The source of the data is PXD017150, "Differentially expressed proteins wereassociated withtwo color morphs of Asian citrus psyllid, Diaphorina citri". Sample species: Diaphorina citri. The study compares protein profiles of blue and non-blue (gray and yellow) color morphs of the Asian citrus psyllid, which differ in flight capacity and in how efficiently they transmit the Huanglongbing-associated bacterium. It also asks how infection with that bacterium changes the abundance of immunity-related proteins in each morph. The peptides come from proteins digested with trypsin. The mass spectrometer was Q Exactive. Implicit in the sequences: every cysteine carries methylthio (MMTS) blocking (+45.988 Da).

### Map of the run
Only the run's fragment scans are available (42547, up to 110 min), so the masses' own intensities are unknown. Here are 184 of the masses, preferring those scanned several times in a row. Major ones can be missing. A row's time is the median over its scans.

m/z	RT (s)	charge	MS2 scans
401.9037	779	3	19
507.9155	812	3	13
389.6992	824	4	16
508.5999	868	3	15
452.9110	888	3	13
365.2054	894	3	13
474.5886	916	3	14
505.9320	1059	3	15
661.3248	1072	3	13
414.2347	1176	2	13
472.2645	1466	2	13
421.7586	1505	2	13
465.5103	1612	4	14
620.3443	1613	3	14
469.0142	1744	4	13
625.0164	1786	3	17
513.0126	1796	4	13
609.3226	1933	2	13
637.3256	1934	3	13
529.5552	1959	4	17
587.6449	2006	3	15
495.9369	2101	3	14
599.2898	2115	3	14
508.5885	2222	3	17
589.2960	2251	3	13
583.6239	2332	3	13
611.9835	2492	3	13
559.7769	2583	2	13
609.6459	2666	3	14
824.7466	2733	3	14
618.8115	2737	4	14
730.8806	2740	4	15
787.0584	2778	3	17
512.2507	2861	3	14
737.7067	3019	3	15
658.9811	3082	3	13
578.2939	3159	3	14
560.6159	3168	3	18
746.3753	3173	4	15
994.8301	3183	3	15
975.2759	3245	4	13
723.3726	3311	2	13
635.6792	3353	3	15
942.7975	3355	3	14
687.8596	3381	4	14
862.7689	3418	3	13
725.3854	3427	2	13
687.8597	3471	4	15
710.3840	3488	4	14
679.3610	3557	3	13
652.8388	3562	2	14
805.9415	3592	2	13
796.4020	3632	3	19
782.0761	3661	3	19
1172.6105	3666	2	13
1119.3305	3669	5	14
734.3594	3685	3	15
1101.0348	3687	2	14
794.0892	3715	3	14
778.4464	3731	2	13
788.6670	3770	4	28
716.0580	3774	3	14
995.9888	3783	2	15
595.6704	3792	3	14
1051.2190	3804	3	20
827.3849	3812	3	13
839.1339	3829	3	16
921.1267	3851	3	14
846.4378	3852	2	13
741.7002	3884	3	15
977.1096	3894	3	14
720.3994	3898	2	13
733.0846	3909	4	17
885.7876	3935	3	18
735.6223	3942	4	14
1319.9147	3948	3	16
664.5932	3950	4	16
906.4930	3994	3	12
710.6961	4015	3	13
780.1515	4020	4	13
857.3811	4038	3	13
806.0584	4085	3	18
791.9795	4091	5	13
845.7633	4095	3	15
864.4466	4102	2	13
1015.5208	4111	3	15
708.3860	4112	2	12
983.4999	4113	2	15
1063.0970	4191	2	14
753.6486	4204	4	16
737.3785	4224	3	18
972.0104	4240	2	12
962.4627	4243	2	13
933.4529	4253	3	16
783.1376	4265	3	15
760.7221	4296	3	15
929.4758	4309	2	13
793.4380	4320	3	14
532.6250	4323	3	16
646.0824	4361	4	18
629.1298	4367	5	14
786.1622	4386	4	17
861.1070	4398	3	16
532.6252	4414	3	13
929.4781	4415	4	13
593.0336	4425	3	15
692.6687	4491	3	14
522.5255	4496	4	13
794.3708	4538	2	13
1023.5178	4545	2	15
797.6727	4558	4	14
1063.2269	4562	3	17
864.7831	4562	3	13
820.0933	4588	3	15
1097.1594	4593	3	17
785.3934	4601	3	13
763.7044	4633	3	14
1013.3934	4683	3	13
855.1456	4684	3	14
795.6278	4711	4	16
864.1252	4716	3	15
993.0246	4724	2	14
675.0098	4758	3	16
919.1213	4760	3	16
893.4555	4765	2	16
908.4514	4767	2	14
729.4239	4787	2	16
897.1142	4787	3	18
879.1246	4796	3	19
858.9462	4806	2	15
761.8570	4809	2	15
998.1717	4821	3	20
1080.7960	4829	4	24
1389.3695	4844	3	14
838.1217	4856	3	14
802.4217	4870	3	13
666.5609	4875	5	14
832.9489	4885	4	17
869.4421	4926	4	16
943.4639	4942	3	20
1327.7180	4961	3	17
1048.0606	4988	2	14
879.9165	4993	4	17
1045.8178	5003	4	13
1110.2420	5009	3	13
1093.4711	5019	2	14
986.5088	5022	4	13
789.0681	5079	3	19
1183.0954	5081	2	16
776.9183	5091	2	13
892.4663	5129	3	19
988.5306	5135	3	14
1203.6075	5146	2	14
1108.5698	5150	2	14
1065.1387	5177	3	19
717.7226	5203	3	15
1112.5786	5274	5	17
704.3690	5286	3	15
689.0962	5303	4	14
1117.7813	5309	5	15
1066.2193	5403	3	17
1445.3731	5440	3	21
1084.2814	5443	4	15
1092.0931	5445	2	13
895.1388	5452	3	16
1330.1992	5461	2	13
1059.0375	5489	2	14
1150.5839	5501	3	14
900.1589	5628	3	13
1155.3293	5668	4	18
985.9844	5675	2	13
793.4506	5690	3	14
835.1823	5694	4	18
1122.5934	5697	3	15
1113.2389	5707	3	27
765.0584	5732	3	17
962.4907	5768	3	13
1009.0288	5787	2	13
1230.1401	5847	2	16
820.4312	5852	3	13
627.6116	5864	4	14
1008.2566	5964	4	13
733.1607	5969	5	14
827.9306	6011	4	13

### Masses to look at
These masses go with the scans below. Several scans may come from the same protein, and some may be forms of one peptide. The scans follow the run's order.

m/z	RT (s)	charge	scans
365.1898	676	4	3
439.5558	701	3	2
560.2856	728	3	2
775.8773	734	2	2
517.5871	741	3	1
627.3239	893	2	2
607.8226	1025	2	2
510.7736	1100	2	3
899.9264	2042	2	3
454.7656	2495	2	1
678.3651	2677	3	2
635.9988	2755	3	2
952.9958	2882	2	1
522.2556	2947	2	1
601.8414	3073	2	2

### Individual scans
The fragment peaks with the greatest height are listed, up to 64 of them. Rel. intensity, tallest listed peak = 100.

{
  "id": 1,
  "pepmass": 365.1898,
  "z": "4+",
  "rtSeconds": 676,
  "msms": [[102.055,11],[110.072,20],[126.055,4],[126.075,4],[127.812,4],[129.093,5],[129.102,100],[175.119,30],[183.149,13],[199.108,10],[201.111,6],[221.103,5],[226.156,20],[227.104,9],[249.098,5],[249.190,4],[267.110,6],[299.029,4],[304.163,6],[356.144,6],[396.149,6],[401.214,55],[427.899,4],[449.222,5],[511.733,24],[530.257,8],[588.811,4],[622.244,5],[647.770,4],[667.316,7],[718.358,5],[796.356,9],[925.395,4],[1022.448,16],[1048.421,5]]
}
Likeliest peptide: LPPKPEEHEPER
Match confidence: 99%
Lower-ranked matches: n/a
Peak identities:
- 102.055: E immonium
- 110.072: H immonium
- 175.119: y1
- 183.149: a2
- 199.108: int PE-CO
- 201.111: y3 2+
- 226.156: int PK
- 227.104: int PE
- 249.098: int EH-H2O
- 267.110: int EH
- 304.163: y2
- 356.144: int PEE
- 396.149: int EEH
- 401.214: y3
- 511.733: y8 2+
- 530.257: y4
- 622.244: int PEEHE
- 667.316: y5
- 796.356: y6
- 925.395: y7
- 1022.448: y8

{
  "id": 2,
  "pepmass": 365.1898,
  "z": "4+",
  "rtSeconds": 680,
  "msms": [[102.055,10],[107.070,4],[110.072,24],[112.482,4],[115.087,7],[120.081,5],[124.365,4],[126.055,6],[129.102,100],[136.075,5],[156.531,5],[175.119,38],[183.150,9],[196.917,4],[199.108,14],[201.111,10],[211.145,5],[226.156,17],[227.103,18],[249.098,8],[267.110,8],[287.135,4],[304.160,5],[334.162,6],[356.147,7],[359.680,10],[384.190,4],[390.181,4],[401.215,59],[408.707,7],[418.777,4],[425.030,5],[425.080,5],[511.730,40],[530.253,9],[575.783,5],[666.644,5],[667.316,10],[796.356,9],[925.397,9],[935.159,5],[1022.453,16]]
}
The same precursor as scan 1 and at about the same time. Shared peaks include that scan's y3, y3 2+, y4, y5, y6, y7, y8 and y8 2+.
Likeliest peptide: LPPKPEEHEPER
Match confidence: 99%
Lower-ranked matches: n/a
Peak identities:
- 102.055: E immonium
- 110.072: H immonium
- 175.119: y1
- 183.150: a2
- 199.108: int PE-CO
- 201.111: y3 2+
- 211.145: b2
- 226.156: int PK
- 227.103: int PE
- 249.098: int EH-H2O
- 267.110: int EH
- 287.135: y2-NH3
- 304.160: y2
- 334.162: y5 2+
- 356.147: int PEE
- 384.190: y9 3+
- 401.215: y3
- 511.730: y8 2+
- 530.253: y4
- 575.783: y9 2+
- 667.316: y5
- 796.356: y6
- 925.397: y7
- 1022.453: y8

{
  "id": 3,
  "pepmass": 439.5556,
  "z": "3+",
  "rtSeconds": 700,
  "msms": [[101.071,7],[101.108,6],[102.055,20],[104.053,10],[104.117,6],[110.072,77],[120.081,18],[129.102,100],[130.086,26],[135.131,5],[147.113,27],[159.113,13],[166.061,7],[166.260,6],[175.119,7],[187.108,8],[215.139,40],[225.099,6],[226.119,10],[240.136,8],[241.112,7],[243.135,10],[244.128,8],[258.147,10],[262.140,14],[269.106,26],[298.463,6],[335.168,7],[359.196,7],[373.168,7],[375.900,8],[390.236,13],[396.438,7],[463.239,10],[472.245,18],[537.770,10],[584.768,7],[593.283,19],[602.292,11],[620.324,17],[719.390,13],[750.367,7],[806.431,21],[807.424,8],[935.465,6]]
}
Likeliest peptide: LEMHSVTEKDK
Match confidence: 99%
Lower-ranked matches: n/a
Peak identities:
- 101.108: K immonium
- 102.055: E immonium
- 104.053: M immonium
- 110.072: H immonium
- 129.102: y1-H2O
- 130.086: y1-NH3
- 147.113: y1
- 187.108: y3-NH3 2+
- 215.139: a2
- 225.099: int HS
- 240.136: int EK-H2O
- 241.112: int MH-CO
- 243.135: b2
- 244.128: y2-H2O
- 258.147: int EK
- 262.140: y2
- 269.106: int MH
- 359.196: int TEK
- 390.236: y3
- 463.239: y8-H2O 2+
- 472.245: y8 2+
- 537.770: y9 2+
- 593.283: y10-H2O 2+
- 602.292: y10 2+
- 620.324: y5
- 719.390: y6
- 806.431: y7

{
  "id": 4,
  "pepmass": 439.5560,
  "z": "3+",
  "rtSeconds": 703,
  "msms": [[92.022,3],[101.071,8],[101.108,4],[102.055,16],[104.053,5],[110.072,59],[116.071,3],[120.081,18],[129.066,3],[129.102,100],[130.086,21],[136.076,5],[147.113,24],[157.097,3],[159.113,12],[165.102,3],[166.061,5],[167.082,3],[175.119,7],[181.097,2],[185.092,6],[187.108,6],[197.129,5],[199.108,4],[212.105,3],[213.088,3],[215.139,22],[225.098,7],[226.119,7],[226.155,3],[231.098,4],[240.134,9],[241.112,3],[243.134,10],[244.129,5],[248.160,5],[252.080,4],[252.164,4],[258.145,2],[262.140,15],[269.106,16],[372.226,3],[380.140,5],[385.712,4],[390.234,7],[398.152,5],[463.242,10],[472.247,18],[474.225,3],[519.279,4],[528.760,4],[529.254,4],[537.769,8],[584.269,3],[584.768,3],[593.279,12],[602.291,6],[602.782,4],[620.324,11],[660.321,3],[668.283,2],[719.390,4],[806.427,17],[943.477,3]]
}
The same precursor as scan 3 and at about the same time. Shared peaks include that scan's y2, y3, y5, y6, y7, y8 2+, y9 2+ and y10 2+.
Likeliest peptide: LEMHSVTEKDK
Match confidence: 99%
Lower-ranked matches: n/a
Peak identities:
- 101.108: K immonium
- 102.055: E immonium
- 104.053: M immonium
- 110.072: H immonium
- 129.102: y1-H2O
- 130.086: y1-NH3
- 147.113: y1
- 187.108: y3-NH3 2+
- 213.088: int TE-H2O
- 215.139: a2
- 225.098: int HS
- 231.098: int TE
- 240.134: int EK-H2O
- 241.112: int MH-CO
- 243.134: b2
- 244.129: y2-H2O
- 258.145: int EK
- 262.140: y2
- 269.106: int MH
- 372.226: y3-H2O
- 380.140: int EMH-H2O
- 390.234: y3
- 398.152: int EMH
- 463.242: y8-H2O 2+
- 472.247: y8 2+
- 519.279: y4
- 528.760: y9-H2O 2+
- 529.254: y9-NH3 2+
- 537.769: y9 2+
- 593.279: y10-H2O 2+
- 602.291: y10 2+
- 620.324: y5
- 719.390: y6
- 806.427: y7
- 943.477: y8

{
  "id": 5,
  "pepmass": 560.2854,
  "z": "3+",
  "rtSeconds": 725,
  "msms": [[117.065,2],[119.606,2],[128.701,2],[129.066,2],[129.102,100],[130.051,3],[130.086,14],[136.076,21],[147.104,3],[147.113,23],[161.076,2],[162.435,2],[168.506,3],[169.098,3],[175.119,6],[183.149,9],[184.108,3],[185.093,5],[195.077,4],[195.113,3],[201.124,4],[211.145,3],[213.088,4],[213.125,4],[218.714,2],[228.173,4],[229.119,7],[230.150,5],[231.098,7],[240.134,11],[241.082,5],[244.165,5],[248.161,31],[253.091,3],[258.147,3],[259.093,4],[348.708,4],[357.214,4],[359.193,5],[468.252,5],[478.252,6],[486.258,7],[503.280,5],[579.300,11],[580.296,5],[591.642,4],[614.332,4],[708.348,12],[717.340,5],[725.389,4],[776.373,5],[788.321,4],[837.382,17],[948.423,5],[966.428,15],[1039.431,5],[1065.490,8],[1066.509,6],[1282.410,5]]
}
Likeliest peptide: KVEEKVEEETTETK
Match confidence: 99%
Lower-ranked matches: n/a
Peak identities:
- 129.102: y1-H2O
- 130.086: y1-NH3
- 147.113: y1
- 211.145: b2-NH3
- 228.173: b2
- 230.150: y2-H2O
- 248.161: y2
- 357.214: b3
- 359.193: y3-H2O
- 468.252: b4-H2O
- 478.252: y4
- 486.258: b4
- 579.300: y5
- 708.348: y6
- 717.340: y12-H2O 2+
- 837.382: y7
- 948.423: y8-H2O
- 966.428: y8
- 1065.490: y9

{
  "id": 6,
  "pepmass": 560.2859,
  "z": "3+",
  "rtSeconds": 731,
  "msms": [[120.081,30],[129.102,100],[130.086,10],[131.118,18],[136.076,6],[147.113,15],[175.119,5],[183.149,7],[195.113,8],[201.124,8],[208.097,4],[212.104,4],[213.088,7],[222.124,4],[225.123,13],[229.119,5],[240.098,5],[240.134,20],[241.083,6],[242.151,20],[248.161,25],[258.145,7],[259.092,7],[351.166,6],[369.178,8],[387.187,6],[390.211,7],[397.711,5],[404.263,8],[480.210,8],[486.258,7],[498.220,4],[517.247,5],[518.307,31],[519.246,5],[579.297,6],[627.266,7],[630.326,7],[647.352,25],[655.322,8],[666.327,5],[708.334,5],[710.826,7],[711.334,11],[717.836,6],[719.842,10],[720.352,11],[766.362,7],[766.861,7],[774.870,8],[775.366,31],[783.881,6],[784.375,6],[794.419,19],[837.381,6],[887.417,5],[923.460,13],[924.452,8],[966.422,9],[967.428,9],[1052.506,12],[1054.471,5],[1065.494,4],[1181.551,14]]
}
Same precursor as scan 5 and at about the same time. Recurring here: that scan's b4, y1, y2, y5, y6, y7, y8 and y9.
Likeliest peptide: KVEEKVEEETTETK
Match confidence: 90%
Lower-ranked matches: n/a
Peak identities:
- 129.102: y1-H2O
- 130.086: y1-NH3
- 147.113: y1
- 248.161: y2
- 486.258: b4
- 579.297: y5
- 708.334: y6
- 717.836: y12-NH3 2+
- 766.861: b13 2+
- 837.381: y7
- 966.422: y8
- 967.428: y8 M+1
- 1065.494: y9

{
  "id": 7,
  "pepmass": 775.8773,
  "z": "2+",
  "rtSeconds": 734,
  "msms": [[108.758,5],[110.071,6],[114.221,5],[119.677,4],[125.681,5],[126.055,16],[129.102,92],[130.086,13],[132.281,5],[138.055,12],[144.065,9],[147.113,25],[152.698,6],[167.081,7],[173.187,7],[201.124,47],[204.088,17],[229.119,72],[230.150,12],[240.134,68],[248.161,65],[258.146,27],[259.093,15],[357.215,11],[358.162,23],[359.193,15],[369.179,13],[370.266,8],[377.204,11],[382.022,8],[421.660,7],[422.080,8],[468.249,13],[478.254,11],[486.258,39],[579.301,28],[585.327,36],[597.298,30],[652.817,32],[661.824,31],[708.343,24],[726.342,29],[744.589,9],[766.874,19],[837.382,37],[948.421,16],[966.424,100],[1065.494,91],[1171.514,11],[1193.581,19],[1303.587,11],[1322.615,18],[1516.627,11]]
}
Against scan 5, the neutral mass is about 128.09 Da lighter. The peaks in common include that scan's y1, y2, y4, y5, y6, y7, y8 and y9. Shifted by that mass: scan 5's b3 to 229.119 (b2 here), b4 to 358.162 (b3 here).
Likeliest peptide: VEEKVEEETTETK
Match confidence: 99%
Lower-ranked matches: n/a
Peak identities:
- 129.102: y1-H2O
- 130.086: y1-NH3
- 147.113: y1
- 201.124: a2
- 229.119: b2
- 230.150: y2-H2O
- 240.134: int EK-H2O
- 248.161: y2
- 258.146: int EK
- 259.093: int EE
- 357.215: int EKV
- 358.162: b3
- 359.193: y3-H2O
- 377.204: y3
- 468.249: b4-H2O
- 478.254: y4
- 486.258: b4
- 579.301: y5
- 585.327: b5
- 597.298: y10 2+
- 652.817: y11-H2O 2+
- 661.824: y11 2+
- 708.343: y6
- 726.342: y12 2+
- 766.874: precursor-H2O 2+
- 837.382: y7
- 948.421: y8-H2O
- 966.424: y8
- 1065.494: y9
- 1193.581: y10
- 1303.587: b11
- 1322.615: y11

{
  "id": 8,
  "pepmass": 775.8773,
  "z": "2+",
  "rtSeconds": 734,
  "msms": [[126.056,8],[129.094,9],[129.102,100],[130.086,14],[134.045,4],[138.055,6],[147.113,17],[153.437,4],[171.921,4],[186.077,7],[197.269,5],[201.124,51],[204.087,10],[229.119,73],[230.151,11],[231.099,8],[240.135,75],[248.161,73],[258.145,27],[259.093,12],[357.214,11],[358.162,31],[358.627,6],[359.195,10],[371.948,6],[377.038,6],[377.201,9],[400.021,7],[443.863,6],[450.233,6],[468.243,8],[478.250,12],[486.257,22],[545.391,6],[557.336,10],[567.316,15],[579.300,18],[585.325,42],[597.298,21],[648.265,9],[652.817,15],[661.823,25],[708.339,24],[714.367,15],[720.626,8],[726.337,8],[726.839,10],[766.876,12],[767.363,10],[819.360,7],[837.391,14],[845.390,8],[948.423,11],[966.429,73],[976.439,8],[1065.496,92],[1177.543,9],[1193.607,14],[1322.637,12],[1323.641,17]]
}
Same precursor as scan 7 and at about the same time. Recurring here: that scan's y6, y7, y8, y9, y10 2+, y11, y11 2+ and y12 2+.
Likeliest peptide: VEEKVEEETTETK
Match confidence: 99%
Lower-ranked matches: n/a
Peak identities:
- 129.102: y1-H2O
- 130.086: y1-NH3
- 147.113: y1
- 201.124: a2
- 229.119: b2
- 230.151: y2-H2O
- 231.099: int ET
- 240.135: int EK-H2O
- 248.161: y2
- 258.145: int EK
- 259.093: int EE
- 357.214: int EKV
- 358.162: b3
- 359.195: y3-H2O
- 377.201: y3
- 468.243: b4-H2O
- 478.250: y4
- 486.257: b4
- 567.316: b5-H2O
- 579.300: y5
- 585.325: b5
- 597.298: y10 2+
- 652.817: y11-H2O 2+
- 661.823: y11 2+
- 708.339: y6
- 714.367: b6
- 726.337: y12 2+
- 726.839: y12 2+ M+1
- 766.876: precursor-H2O 2+
- 767.363: precursor-NH3 2+
- 837.391: y7
- 948.423: y8-H2O
- 966.429: y8
- 1065.496: y9
- 1322.637: y11
- 1323.641: y11 M+1

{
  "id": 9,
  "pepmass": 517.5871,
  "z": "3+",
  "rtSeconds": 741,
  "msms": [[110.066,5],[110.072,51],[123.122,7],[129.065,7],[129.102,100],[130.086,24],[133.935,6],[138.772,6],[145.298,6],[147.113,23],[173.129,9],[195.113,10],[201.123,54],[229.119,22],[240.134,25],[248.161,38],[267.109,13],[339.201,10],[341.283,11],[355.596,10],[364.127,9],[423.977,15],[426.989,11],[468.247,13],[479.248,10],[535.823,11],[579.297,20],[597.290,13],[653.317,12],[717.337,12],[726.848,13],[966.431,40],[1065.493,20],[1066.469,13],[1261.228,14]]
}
The same neutral mass as scan 7, at another charge and at about the same time. Recurring here: scan 7's b2, y1, y2, y5, y8, y9 and y10 2+.
Likeliest peptide: VEEKVEEETTETK
Match confidence: 99%
Lower-ranked matches: n/a
Peak identities:
- 129.102: y1-H2O
- 130.086: y1-NH3
- 147.113: y1
- 201.123: a2
- 229.119: b2
- 248.161: y2
- 468.247: b4-H2O
- 579.297: y5
- 597.290: y10 2+
- 653.317: y11-NH3 2+
- 717.337: y12-H2O 2+
- 966.431: y8
- 1065.493: y9

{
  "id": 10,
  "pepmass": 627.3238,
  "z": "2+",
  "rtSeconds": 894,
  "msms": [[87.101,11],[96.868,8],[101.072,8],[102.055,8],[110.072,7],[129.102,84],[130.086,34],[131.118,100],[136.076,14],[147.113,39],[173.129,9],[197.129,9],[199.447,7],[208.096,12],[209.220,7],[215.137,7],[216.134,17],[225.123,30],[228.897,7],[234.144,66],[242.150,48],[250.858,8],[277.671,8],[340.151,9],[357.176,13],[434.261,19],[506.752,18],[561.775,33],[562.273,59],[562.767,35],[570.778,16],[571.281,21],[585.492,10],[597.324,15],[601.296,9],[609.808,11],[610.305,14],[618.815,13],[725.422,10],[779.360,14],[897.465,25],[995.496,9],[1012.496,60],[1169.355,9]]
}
Likeliest peptide: LQDGDKYSISK
Match confidence: 99%
Lower-ranked matches: n/a
Peak identities:
- 101.072: Q immonium
- 129.102: y1-H2O
- 130.086: y1-NH3
- 136.076: Y immonium
- 147.113: y1
- 216.134: y2-H2O
- 225.123: b2-NH3
- 234.144: y2
- 242.150: b2
- 340.151: b3-NH3
- 357.176: b3
- 434.261: y4
- 506.752: y9 2+
- 561.775: y10-H2O 2+
- 562.273: y10-NH3 2+
- 570.778: y10 2+
- 571.281: y10 2+ M+1
- 597.324: y5
- 618.815: precursor-NH3 2+
- 725.422: y6
- 897.465: y8
- 1012.496: y9

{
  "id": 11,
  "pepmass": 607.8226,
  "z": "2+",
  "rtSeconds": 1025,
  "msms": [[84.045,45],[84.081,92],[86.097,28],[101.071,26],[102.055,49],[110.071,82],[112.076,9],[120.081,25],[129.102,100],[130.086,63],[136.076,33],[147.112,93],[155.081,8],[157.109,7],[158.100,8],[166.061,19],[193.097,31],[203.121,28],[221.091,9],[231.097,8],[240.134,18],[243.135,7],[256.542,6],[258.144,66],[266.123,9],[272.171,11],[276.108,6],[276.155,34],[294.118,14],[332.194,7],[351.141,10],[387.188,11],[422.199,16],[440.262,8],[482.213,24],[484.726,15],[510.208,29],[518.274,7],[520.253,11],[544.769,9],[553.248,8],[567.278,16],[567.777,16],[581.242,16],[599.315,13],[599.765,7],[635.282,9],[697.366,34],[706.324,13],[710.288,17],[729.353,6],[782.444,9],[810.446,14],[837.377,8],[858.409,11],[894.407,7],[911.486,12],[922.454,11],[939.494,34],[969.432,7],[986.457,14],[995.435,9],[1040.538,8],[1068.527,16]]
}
Likeliest peptide: RPSVQELEEK
Match confidence: 99%
Lower-ranked matches: n/a
Peak identities:
- 84.045: E-H2O immonium
- 84.081: K-NH3 immonium
- 86.097: L/I immonium
- 101.071: Q immonium
- 102.055: E immonium
- 129.102: y1-H2O
- 130.086: y1-NH3
- 147.112: y1
- 258.144: y2-H2O
- 276.155: y2
- 387.188: y3-H2O
- 440.262: b4
- 518.274: y4
- 599.315: precursor-NH3 2+
- 697.366: b6
- 810.446: b7
- 922.454: b8-NH3
- 939.494: b8
- 1040.538: y9-H2O
- 1068.527: b9

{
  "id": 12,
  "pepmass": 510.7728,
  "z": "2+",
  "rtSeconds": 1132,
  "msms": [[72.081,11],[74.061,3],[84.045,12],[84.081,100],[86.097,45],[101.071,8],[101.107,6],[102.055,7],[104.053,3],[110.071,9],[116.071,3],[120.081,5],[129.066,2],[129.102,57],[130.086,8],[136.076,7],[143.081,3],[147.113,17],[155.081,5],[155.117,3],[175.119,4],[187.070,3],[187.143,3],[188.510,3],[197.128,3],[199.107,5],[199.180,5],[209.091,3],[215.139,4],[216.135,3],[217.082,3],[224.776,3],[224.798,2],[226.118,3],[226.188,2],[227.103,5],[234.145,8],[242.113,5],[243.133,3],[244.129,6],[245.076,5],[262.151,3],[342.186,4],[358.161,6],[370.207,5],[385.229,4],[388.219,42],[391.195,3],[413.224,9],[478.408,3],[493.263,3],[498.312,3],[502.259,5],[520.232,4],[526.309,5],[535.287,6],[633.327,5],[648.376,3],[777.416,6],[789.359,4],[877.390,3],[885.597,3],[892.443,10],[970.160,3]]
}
Likeliest peptide: KDELFPGSK
Match confidence: 99%
Lower-ranked matches: n/a
Peak identities:
- 84.045: E-H2O immonium
- 84.081: K-NH3 immonium
- 86.097: L/I immonium
- 101.107: a1
- 102.055: E immonium
- 120.081: F immonium
- 129.102: y1-H2O
- 130.086: y1-NH3
- 147.113: y1
- 216.135: a2
- 226.118: b2-H2O
- 227.103: b2-NH3
- 234.145: y2
- 242.113: int PGS
- 244.129: b2
- 358.161: int DEL
- 370.207: y4-H2O
- 388.219: y4
- 502.259: precursor-NH3 2+
- 535.287: y5
- 633.327: b5
- 648.376: y6
- 777.416: y7
- 892.443: y8

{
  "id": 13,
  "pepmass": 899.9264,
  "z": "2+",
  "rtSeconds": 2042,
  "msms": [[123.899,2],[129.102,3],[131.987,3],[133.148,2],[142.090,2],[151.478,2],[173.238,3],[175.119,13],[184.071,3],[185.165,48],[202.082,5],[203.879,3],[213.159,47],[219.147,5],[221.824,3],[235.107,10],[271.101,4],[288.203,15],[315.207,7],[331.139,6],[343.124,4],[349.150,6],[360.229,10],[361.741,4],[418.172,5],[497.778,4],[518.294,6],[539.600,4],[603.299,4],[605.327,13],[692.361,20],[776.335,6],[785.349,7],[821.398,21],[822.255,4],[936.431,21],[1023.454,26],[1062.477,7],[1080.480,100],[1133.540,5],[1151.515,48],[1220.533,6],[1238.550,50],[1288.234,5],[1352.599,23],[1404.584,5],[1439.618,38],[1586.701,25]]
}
Likeliest peptide: IVFSNSAGSDESSTELR
Match confidence: 99%
Lower-ranked matches: n/a
Peak identities:
- 175.119: y1
- 184.071: int SN-H2O
- 185.165: a2
- 202.082: int SN
- 213.159: b2
- 235.107: int FS
- 288.203: y2
- 331.139: int FSN-H2O
- 349.150: int FSN
- 360.229: b3
- 518.294: y4
- 605.327: y5
- 692.361: y6
- 785.349: y15-NH3 2+
- 821.398: y7
- 936.431: y8
- 1023.454: y9
- 1062.477: y10-H2O
- 1080.480: y10
- 1151.515: y11
- 1220.533: y12-H2O
- 1238.550: y12
- 1352.599: y13
- 1439.618: y14
- 1586.701: y15

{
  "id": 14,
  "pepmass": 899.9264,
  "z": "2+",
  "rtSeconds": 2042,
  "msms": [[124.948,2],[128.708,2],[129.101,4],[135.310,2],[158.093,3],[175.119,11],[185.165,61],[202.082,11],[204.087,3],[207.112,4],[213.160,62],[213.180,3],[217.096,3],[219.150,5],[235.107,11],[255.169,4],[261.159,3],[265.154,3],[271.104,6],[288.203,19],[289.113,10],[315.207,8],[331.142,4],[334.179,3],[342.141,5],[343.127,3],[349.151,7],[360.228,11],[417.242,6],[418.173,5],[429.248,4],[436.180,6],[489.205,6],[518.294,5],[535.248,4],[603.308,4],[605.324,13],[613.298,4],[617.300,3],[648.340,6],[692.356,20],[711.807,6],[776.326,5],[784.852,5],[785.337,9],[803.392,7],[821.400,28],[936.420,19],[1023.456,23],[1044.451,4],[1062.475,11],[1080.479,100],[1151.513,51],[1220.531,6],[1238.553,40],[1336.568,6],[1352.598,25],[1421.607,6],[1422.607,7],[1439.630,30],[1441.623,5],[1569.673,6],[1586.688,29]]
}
Same precursor as scan 13 and at about the same time. Recurring here: scan 13's y8, y9, y10, y11, y12, y13, y14 and y15.
Likeliest peptide: IVFSNSAGSDESSTELR
Match confidence: 99%
Lower-ranked matches: n/a
Peak identities:
- 158.093: y1-NH3
- 175.119: y1
- 185.165: a2
- 202.082: int SN
- 207.112: int FS-CO
- 213.160: b2
- 217.096: int FS-H2O
- 235.107: int FS
- 271.104: int SNS-H2O
- 288.203: y2
- 289.113: int SNS
- 331.142: int FSN-H2O
- 349.151: int FSN
- 360.228: b3
- 417.242: y3
- 429.248: b4-H2O
- 436.180: int FSNS
- 518.294: y4
- 605.324: y5
- 648.340: b6
- 692.356: y6
- 711.807: y14-NH3 2+
- 784.852: y15-H2O 2+
- 785.337: y15-NH3 2+
- 803.392: y7-H2O
- 821.400: y7
- 936.420: y8
- 1023.456: y9
- 1062.475: y10-H2O
- 1080.479: y10
- 1151.513: y11
- 1220.531: y12-H2O
- 1238.553: y12
- 1352.598: y13
- 1421.607: y14-H2O
- 1422.607: y14-NH3
- 1439.630: y14
- 1569.673: y15-NH3
- 1586.688: y15

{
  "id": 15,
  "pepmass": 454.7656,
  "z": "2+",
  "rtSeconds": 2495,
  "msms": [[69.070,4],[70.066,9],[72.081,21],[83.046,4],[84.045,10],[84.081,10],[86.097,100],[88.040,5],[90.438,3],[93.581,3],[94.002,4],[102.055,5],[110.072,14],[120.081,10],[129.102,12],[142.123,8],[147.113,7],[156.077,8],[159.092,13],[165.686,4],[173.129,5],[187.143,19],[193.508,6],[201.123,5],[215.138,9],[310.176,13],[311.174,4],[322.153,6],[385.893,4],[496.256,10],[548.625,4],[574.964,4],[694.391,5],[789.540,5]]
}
Likeliest peptide: ITVVWYK
Match confidence: 55%
Lower-ranked matches: n/a
Peak identities:
- 72.081: V immonium
- 84.081: K-NH3 immonium
- 86.097: L/I immonium
- 129.102: y1-H2O
- 147.113: y1
- 159.092: W immonium
- 173.129: int TV-CO
- 187.143: a2
- 201.123: int TV
- 215.138: b2
- 310.176: y2
- 496.256: y3
- 694.391: y5

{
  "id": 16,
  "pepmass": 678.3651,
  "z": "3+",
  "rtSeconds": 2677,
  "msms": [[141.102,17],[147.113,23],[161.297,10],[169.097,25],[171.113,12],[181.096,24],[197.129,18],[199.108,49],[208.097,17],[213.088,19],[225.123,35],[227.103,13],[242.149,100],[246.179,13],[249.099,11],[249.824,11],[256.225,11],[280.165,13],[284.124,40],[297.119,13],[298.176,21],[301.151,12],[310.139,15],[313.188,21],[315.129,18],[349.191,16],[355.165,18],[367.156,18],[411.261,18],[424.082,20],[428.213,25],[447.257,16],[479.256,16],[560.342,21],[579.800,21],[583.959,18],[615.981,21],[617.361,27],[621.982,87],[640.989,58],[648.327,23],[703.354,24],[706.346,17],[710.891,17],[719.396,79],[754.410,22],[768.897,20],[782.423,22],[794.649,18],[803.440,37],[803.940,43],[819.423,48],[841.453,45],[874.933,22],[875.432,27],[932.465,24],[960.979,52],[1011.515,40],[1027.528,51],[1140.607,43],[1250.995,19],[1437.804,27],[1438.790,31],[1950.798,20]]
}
Likeliest peptide: IQADPAPTVIWSHSGVQVK
Match confidence: 99%
Lower-ranked matches: n/a
Peak identities:
- 147.113: y1
- 225.123: b2-NH3
- 242.149: b2
- 246.179: y2
- 280.165: int PTV-H2O
- 284.124: int ADP
- 298.176: int PTV
- 313.188: b3
- 315.129: int QAD
- 411.261: int PTVI
- 428.213: b4
- 617.361: y6
- 710.891: y13-NH3 2+
- 719.396: y13 2+
- 754.410: y7
- 803.440: y15 2+
- 803.940: y15 2+ M+1
- 841.453: y8
- 1027.528: y9
- 1140.607: y10

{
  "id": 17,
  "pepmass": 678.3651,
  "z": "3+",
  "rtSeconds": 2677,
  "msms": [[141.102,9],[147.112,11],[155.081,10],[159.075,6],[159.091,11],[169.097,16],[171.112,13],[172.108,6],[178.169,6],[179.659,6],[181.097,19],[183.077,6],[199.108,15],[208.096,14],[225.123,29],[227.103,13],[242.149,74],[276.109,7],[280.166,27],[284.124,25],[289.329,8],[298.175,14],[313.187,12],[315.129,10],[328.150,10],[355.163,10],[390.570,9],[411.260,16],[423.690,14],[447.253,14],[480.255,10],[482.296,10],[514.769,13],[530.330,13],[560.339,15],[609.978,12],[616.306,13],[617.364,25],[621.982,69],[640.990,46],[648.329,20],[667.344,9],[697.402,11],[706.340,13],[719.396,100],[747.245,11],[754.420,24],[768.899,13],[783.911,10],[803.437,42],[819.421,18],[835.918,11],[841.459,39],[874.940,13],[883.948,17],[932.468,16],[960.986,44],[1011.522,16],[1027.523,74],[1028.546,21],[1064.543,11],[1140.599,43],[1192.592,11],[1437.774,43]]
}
Same precursor as scan 16 and at about the same time. Shared peaks include scan 16's y1, y6, y7, y8, y9, y10, y13 2+ and y15 2+.
Likeliest peptide: IQADPAPTVIWSHSGVQVK
Match confidence: 99%
Lower-ranked matches: n/a
Peak identities:
- 141.102: int PA-CO
- 147.112: y1
- 159.091: W immonium
- 169.097: int PA
- 171.112: int PT-CO
- 181.097: int PT-H2O
- 199.108: int PT
- 225.123: b2-NH3
- 242.149: b2
- 280.166: int PTV-H2O
- 284.124: int ADP
- 298.175: int PTV
- 313.187: b3
- 315.129: int QAD
- 355.163: int ADPA
- 411.260: int PTVI
- 530.330: y5
- 617.364: y6
- 719.396: y13 2+
- 754.420: y7
- 803.437: y15 2+
- 841.459: y8
- 1027.523: y9
- 1140.599: y10
- 1437.774: y13

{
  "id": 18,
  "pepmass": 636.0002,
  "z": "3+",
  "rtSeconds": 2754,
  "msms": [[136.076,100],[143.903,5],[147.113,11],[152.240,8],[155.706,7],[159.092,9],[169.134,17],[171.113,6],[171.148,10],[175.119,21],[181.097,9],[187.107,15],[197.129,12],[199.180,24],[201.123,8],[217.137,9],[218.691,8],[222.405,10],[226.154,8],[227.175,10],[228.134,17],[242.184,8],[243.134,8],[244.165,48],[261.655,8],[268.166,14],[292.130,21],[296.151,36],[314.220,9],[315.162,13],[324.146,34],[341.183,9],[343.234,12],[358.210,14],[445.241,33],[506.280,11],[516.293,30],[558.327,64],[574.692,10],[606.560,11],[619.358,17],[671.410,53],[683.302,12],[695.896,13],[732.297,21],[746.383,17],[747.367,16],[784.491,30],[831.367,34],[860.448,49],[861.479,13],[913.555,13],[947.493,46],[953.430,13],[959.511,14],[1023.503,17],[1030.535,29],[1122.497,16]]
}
Likeliest peptide: MKNENDVYQLIISNPK
Match confidence: 90%
Lower-ranked matches: n/a
Peak identities:
- 136.076: Y immonium
- 147.113: y1
- 226.154: y2-H2O
- 244.165: y2
- 341.183: y3-NH3
- 358.210: y3
- 445.241: y4
- 558.327: y5
- 671.410: y6
- 732.297: b6
- 784.491: y7
- 831.367: b7
- 1122.497: b9

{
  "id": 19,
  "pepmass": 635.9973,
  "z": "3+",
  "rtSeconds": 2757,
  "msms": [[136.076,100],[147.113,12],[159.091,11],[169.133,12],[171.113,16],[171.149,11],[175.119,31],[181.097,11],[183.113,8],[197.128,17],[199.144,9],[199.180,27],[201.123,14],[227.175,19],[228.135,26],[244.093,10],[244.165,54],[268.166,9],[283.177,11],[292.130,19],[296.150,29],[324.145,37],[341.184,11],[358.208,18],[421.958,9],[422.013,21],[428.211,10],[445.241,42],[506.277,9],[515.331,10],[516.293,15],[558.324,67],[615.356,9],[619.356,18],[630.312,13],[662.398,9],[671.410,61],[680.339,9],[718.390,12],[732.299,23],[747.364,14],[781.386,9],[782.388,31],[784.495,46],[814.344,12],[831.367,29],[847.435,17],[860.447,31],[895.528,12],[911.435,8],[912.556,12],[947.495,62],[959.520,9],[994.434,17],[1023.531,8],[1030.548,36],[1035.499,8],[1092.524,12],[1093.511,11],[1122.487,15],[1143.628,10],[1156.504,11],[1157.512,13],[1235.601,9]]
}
The same precursor as scan 18 and at about the same time. Shared peaks include that scan's b9, y1, y2, y3, y4, y5, y6 and y7.
Likeliest peptide: MKNENDVYQLIISNPK
Match confidence: 99%
Lower-ranked matches: n/a
Peak identities:
- 136.076: Y immonium
- 147.113: y1
- 183.113: int IS-H2O
- 199.180: int LI-CO
- 201.123: int IS
- 227.175: int LI
- 244.093: int NE
- 244.165: y2
- 292.130: int YQ
- 341.184: y3-NH3
- 358.208: y3
- 428.211: y4-NH3
- 445.241: y4
- 558.324: y5
- 671.410: y6
- 732.299: b6
- 784.495: y7
- 814.344: b7-NH3
- 831.367: b7
- 895.528: y8-NH3
- 912.556: y8
- 994.434: b8
- 1122.487: b9

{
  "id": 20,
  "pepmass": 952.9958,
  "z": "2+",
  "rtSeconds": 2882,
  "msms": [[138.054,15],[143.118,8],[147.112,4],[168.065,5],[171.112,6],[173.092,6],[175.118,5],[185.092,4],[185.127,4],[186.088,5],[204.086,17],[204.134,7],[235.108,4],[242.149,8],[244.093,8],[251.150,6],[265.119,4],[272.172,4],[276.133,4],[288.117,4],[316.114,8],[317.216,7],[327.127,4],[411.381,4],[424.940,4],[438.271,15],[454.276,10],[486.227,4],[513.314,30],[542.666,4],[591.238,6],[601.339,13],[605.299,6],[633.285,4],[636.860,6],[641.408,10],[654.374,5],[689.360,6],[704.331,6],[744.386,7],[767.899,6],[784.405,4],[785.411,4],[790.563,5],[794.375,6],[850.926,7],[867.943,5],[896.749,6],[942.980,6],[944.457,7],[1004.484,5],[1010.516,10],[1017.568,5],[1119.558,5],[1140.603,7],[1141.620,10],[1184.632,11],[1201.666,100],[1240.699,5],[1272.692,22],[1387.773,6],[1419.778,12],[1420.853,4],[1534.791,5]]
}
Likeliest peptide: GIAEDFAPSFTQKPQLR
Match confidence: 99%
Lower-ranked matches: n/a
Peak identities:
- 143.118: a2
- 171.112: b2
- 175.118: y1
- 185.092: int PS
- 185.127: int IA
- 235.108: int SF
- 242.149: b3
- 316.114: int AED
- 486.227: b5
- 513.314: y4
- 601.339: y10 2+
- 633.285: b6
- 636.860: y11 2+
- 641.408: y5
- 689.360: int PSFTQK
- 704.331: b7
- 767.899: y13 2+
- 867.943: y15 2+
- 1017.568: y8
- 1184.632: y10-NH3
- 1201.666: y10
- 1272.692: y11
- 1419.778: y12
- 1534.791: y13

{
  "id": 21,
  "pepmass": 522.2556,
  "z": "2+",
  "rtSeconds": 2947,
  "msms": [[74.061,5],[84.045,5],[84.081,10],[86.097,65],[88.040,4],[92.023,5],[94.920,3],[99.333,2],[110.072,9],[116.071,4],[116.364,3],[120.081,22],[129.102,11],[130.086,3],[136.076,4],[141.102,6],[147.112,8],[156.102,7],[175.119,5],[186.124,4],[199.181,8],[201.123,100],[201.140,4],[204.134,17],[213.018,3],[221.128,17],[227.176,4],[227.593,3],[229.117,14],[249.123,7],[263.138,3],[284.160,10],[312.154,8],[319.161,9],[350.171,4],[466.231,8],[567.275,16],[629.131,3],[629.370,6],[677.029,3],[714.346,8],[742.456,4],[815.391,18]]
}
Likeliest peptide: DITFTFDGK
Match confidence: 99%
Lower-ranked matches: n/a
Peak identities:
- 74.061: T immonium
- 84.081: K-NH3 immonium
- 86.097: L/I immonium
- 88.040: a1
- 120.081: F immonium
- 129.102: y1-H2O
- 130.086: y1-NH3
- 147.112: y1
- 186.124: y2-H2O
- 201.123: a2
- 204.134: y2
- 221.128: int TF-CO
- 229.117: b2
- 249.123: int TF
- 312.154: b3-H2O
- 319.161: y3
- 350.171: int TFT
- 466.231: y4
- 567.275: y5
- 714.346: y6
- 815.391: y7

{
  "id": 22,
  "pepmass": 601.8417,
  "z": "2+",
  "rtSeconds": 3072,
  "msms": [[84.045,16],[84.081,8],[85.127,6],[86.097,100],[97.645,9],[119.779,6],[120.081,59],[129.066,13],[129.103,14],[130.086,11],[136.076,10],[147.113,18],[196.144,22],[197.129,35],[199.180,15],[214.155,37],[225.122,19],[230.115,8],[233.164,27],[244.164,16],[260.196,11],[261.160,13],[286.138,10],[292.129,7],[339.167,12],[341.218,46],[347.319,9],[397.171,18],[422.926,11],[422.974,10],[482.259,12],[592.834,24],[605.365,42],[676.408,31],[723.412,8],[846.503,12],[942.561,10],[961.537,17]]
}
Likeliest peptide: QIDGLAPTFLK
Match confidence: 99%
Lower-ranked matches: n/a
Peak identities:
- 84.045: Q-NH3 immonium
- 84.081: K-NH3 immonium
- 86.097: L/I immonium
- 120.081: F immonium
- 129.103: y1-H2O
- 130.086: y1-NH3
- 147.113: y1
- 214.155: a2
- 225.122: b2-NH3
- 233.164: int FL-CO
- 260.196: y2
- 261.160: int FL
- 286.138: int IDG
- 339.167: b3-H2O
- 397.171: b4-NH3
- 592.834: precursor-H2O 2+
- 605.365: y5
- 676.408: y6
- 846.503: y8
- 961.537: y9

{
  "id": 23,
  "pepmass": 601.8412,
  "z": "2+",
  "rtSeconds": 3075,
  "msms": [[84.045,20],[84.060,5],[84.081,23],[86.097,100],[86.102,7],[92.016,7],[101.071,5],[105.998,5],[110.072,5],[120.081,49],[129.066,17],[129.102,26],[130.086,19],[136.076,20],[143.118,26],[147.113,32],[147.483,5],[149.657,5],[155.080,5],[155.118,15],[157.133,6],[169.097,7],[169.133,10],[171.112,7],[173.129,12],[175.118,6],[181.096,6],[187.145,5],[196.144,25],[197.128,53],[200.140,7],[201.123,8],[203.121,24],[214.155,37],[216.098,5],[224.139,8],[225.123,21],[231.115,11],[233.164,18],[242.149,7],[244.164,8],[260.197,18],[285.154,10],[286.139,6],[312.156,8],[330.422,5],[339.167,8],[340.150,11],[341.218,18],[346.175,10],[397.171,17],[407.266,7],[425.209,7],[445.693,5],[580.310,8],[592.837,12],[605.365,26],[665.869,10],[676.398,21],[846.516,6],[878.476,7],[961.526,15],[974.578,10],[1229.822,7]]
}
Same precursor as scan 22 and at about the same time. Shared peaks include that scan's y1, y2, y5, y6, y8 and y9.
Likeliest peptide: QIDGLAPTFLK
Match confidence: 99%
Lower-ranked matches: n/a
Peak identities:
- 84.045: Q-NH3 immonium
- 84.081: K-NH3 immonium
- 86.097: L/I immonium
- 101.071: a1
- 120.081: F immonium
- 129.102: y1-H2O
- 130.086: y1-NH3
- 143.118: int GL-CO
- 147.113: y1
- 169.097: int AP
- 171.112: int GL
- 214.155: a2
- 224.139: b2-H2O
- 225.123: b2-NH3
- 242.149: b2
- 260.197: y2
- 286.139: int IDG
- 339.167: b3-H2O
- 340.150: b3-NH3
- 346.175: int PTF
- 397.171: b4-NH3
- 407.266: y3
- 580.310: b6-H2O
- 592.837: precursor-H2O 2+
- 605.365: y5
- 676.398: y6
- 846.516: y8
- 961.526: y9

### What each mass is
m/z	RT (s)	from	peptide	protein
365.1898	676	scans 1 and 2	LPPKPEEHEPER	LOW QUALITY PROTEIN: twitchin-like (A0A3Q0IZK0)
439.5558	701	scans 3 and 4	LEMHSVTEKDK	LOW QUALITY PROTEIN: twitchin-like (A0A3Q0IZK0)
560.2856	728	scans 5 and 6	KVEEKVEEETTETK	LOW QUALITY PROTEIN: twitchin-like (A0A3Q0IZK0)
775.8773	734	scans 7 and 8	VEEKVEEETTETK	LOW QUALITY PROTEIN: twitchin-like (A0A3Q0IZK0)
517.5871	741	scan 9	VEEKVEEETTETK	LOW QUALITY PROTEIN: twitchin-like (A0A3Q0IZK0)
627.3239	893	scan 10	LQDGDKYSISK	LOW QUALITY PROTEIN: twitchin-like (A0A3Q0IZK0)
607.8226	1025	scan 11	RPSVQELEEK	LOW QUALITY PROTEIN: twitchin-like (A0A3Q0IZK0)
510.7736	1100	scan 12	KDELFPGSK	LOW QUALITY PROTEIN: twitchin-like (A0A3Q0IZK0)
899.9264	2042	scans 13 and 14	IVFSNSAGSDESSTELR	LOW QUALITY PROTEIN: twitchin-like (A0A3Q0IZK0)
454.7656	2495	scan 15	ITVVWYK (uncertain)	LOW QUALITY PROTEIN: twitchin-like (A0A3Q0IZK0), if the peptide is right
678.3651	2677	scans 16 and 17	IQADPAPTVIWSHSGVQVK	LOW QUALITY PROTEIN: twitchin-like (A0A3Q0IZK0)
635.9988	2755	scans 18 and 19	MKNENDVYQLIISNPK	LOW QUALITY PROTEIN: twitchin-like (A0A3Q0IZK0)
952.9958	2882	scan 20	GIAEDFAPSFTQKPQLR	LOW QUALITY PROTEIN: twitchin-like (A0A3Q0IZK0)
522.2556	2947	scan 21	DITFTFDGK	LOW QUALITY PROTEIN: twitchin-like (A0A3Q0IZK0)
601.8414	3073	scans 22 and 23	QIDGLAPTFLK	LOW QUALITY PROTEIN: twitchin-like (A0A3Q0IZK0)

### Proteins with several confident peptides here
- Scans 1, 2, 3, 4, 5, 6, 7, 8, 9, 10, 11, 12, 13, 14, 16, 17, 18, 19, 20, 21, 22 and 23: 13 peptides of LOW QUALITY PROTEIN: twitchin-like (LOC103512392, A0A3Q0IZK0). These scans cover residues 2-18, 113-123, 142-160, 269-279, 358-366, 385-401, 422-435, 994-1005, 1187-1196, 1392-1400, 1403-1418 and 1487-1497 of its 6281 residues. Scan 15 may belong here too.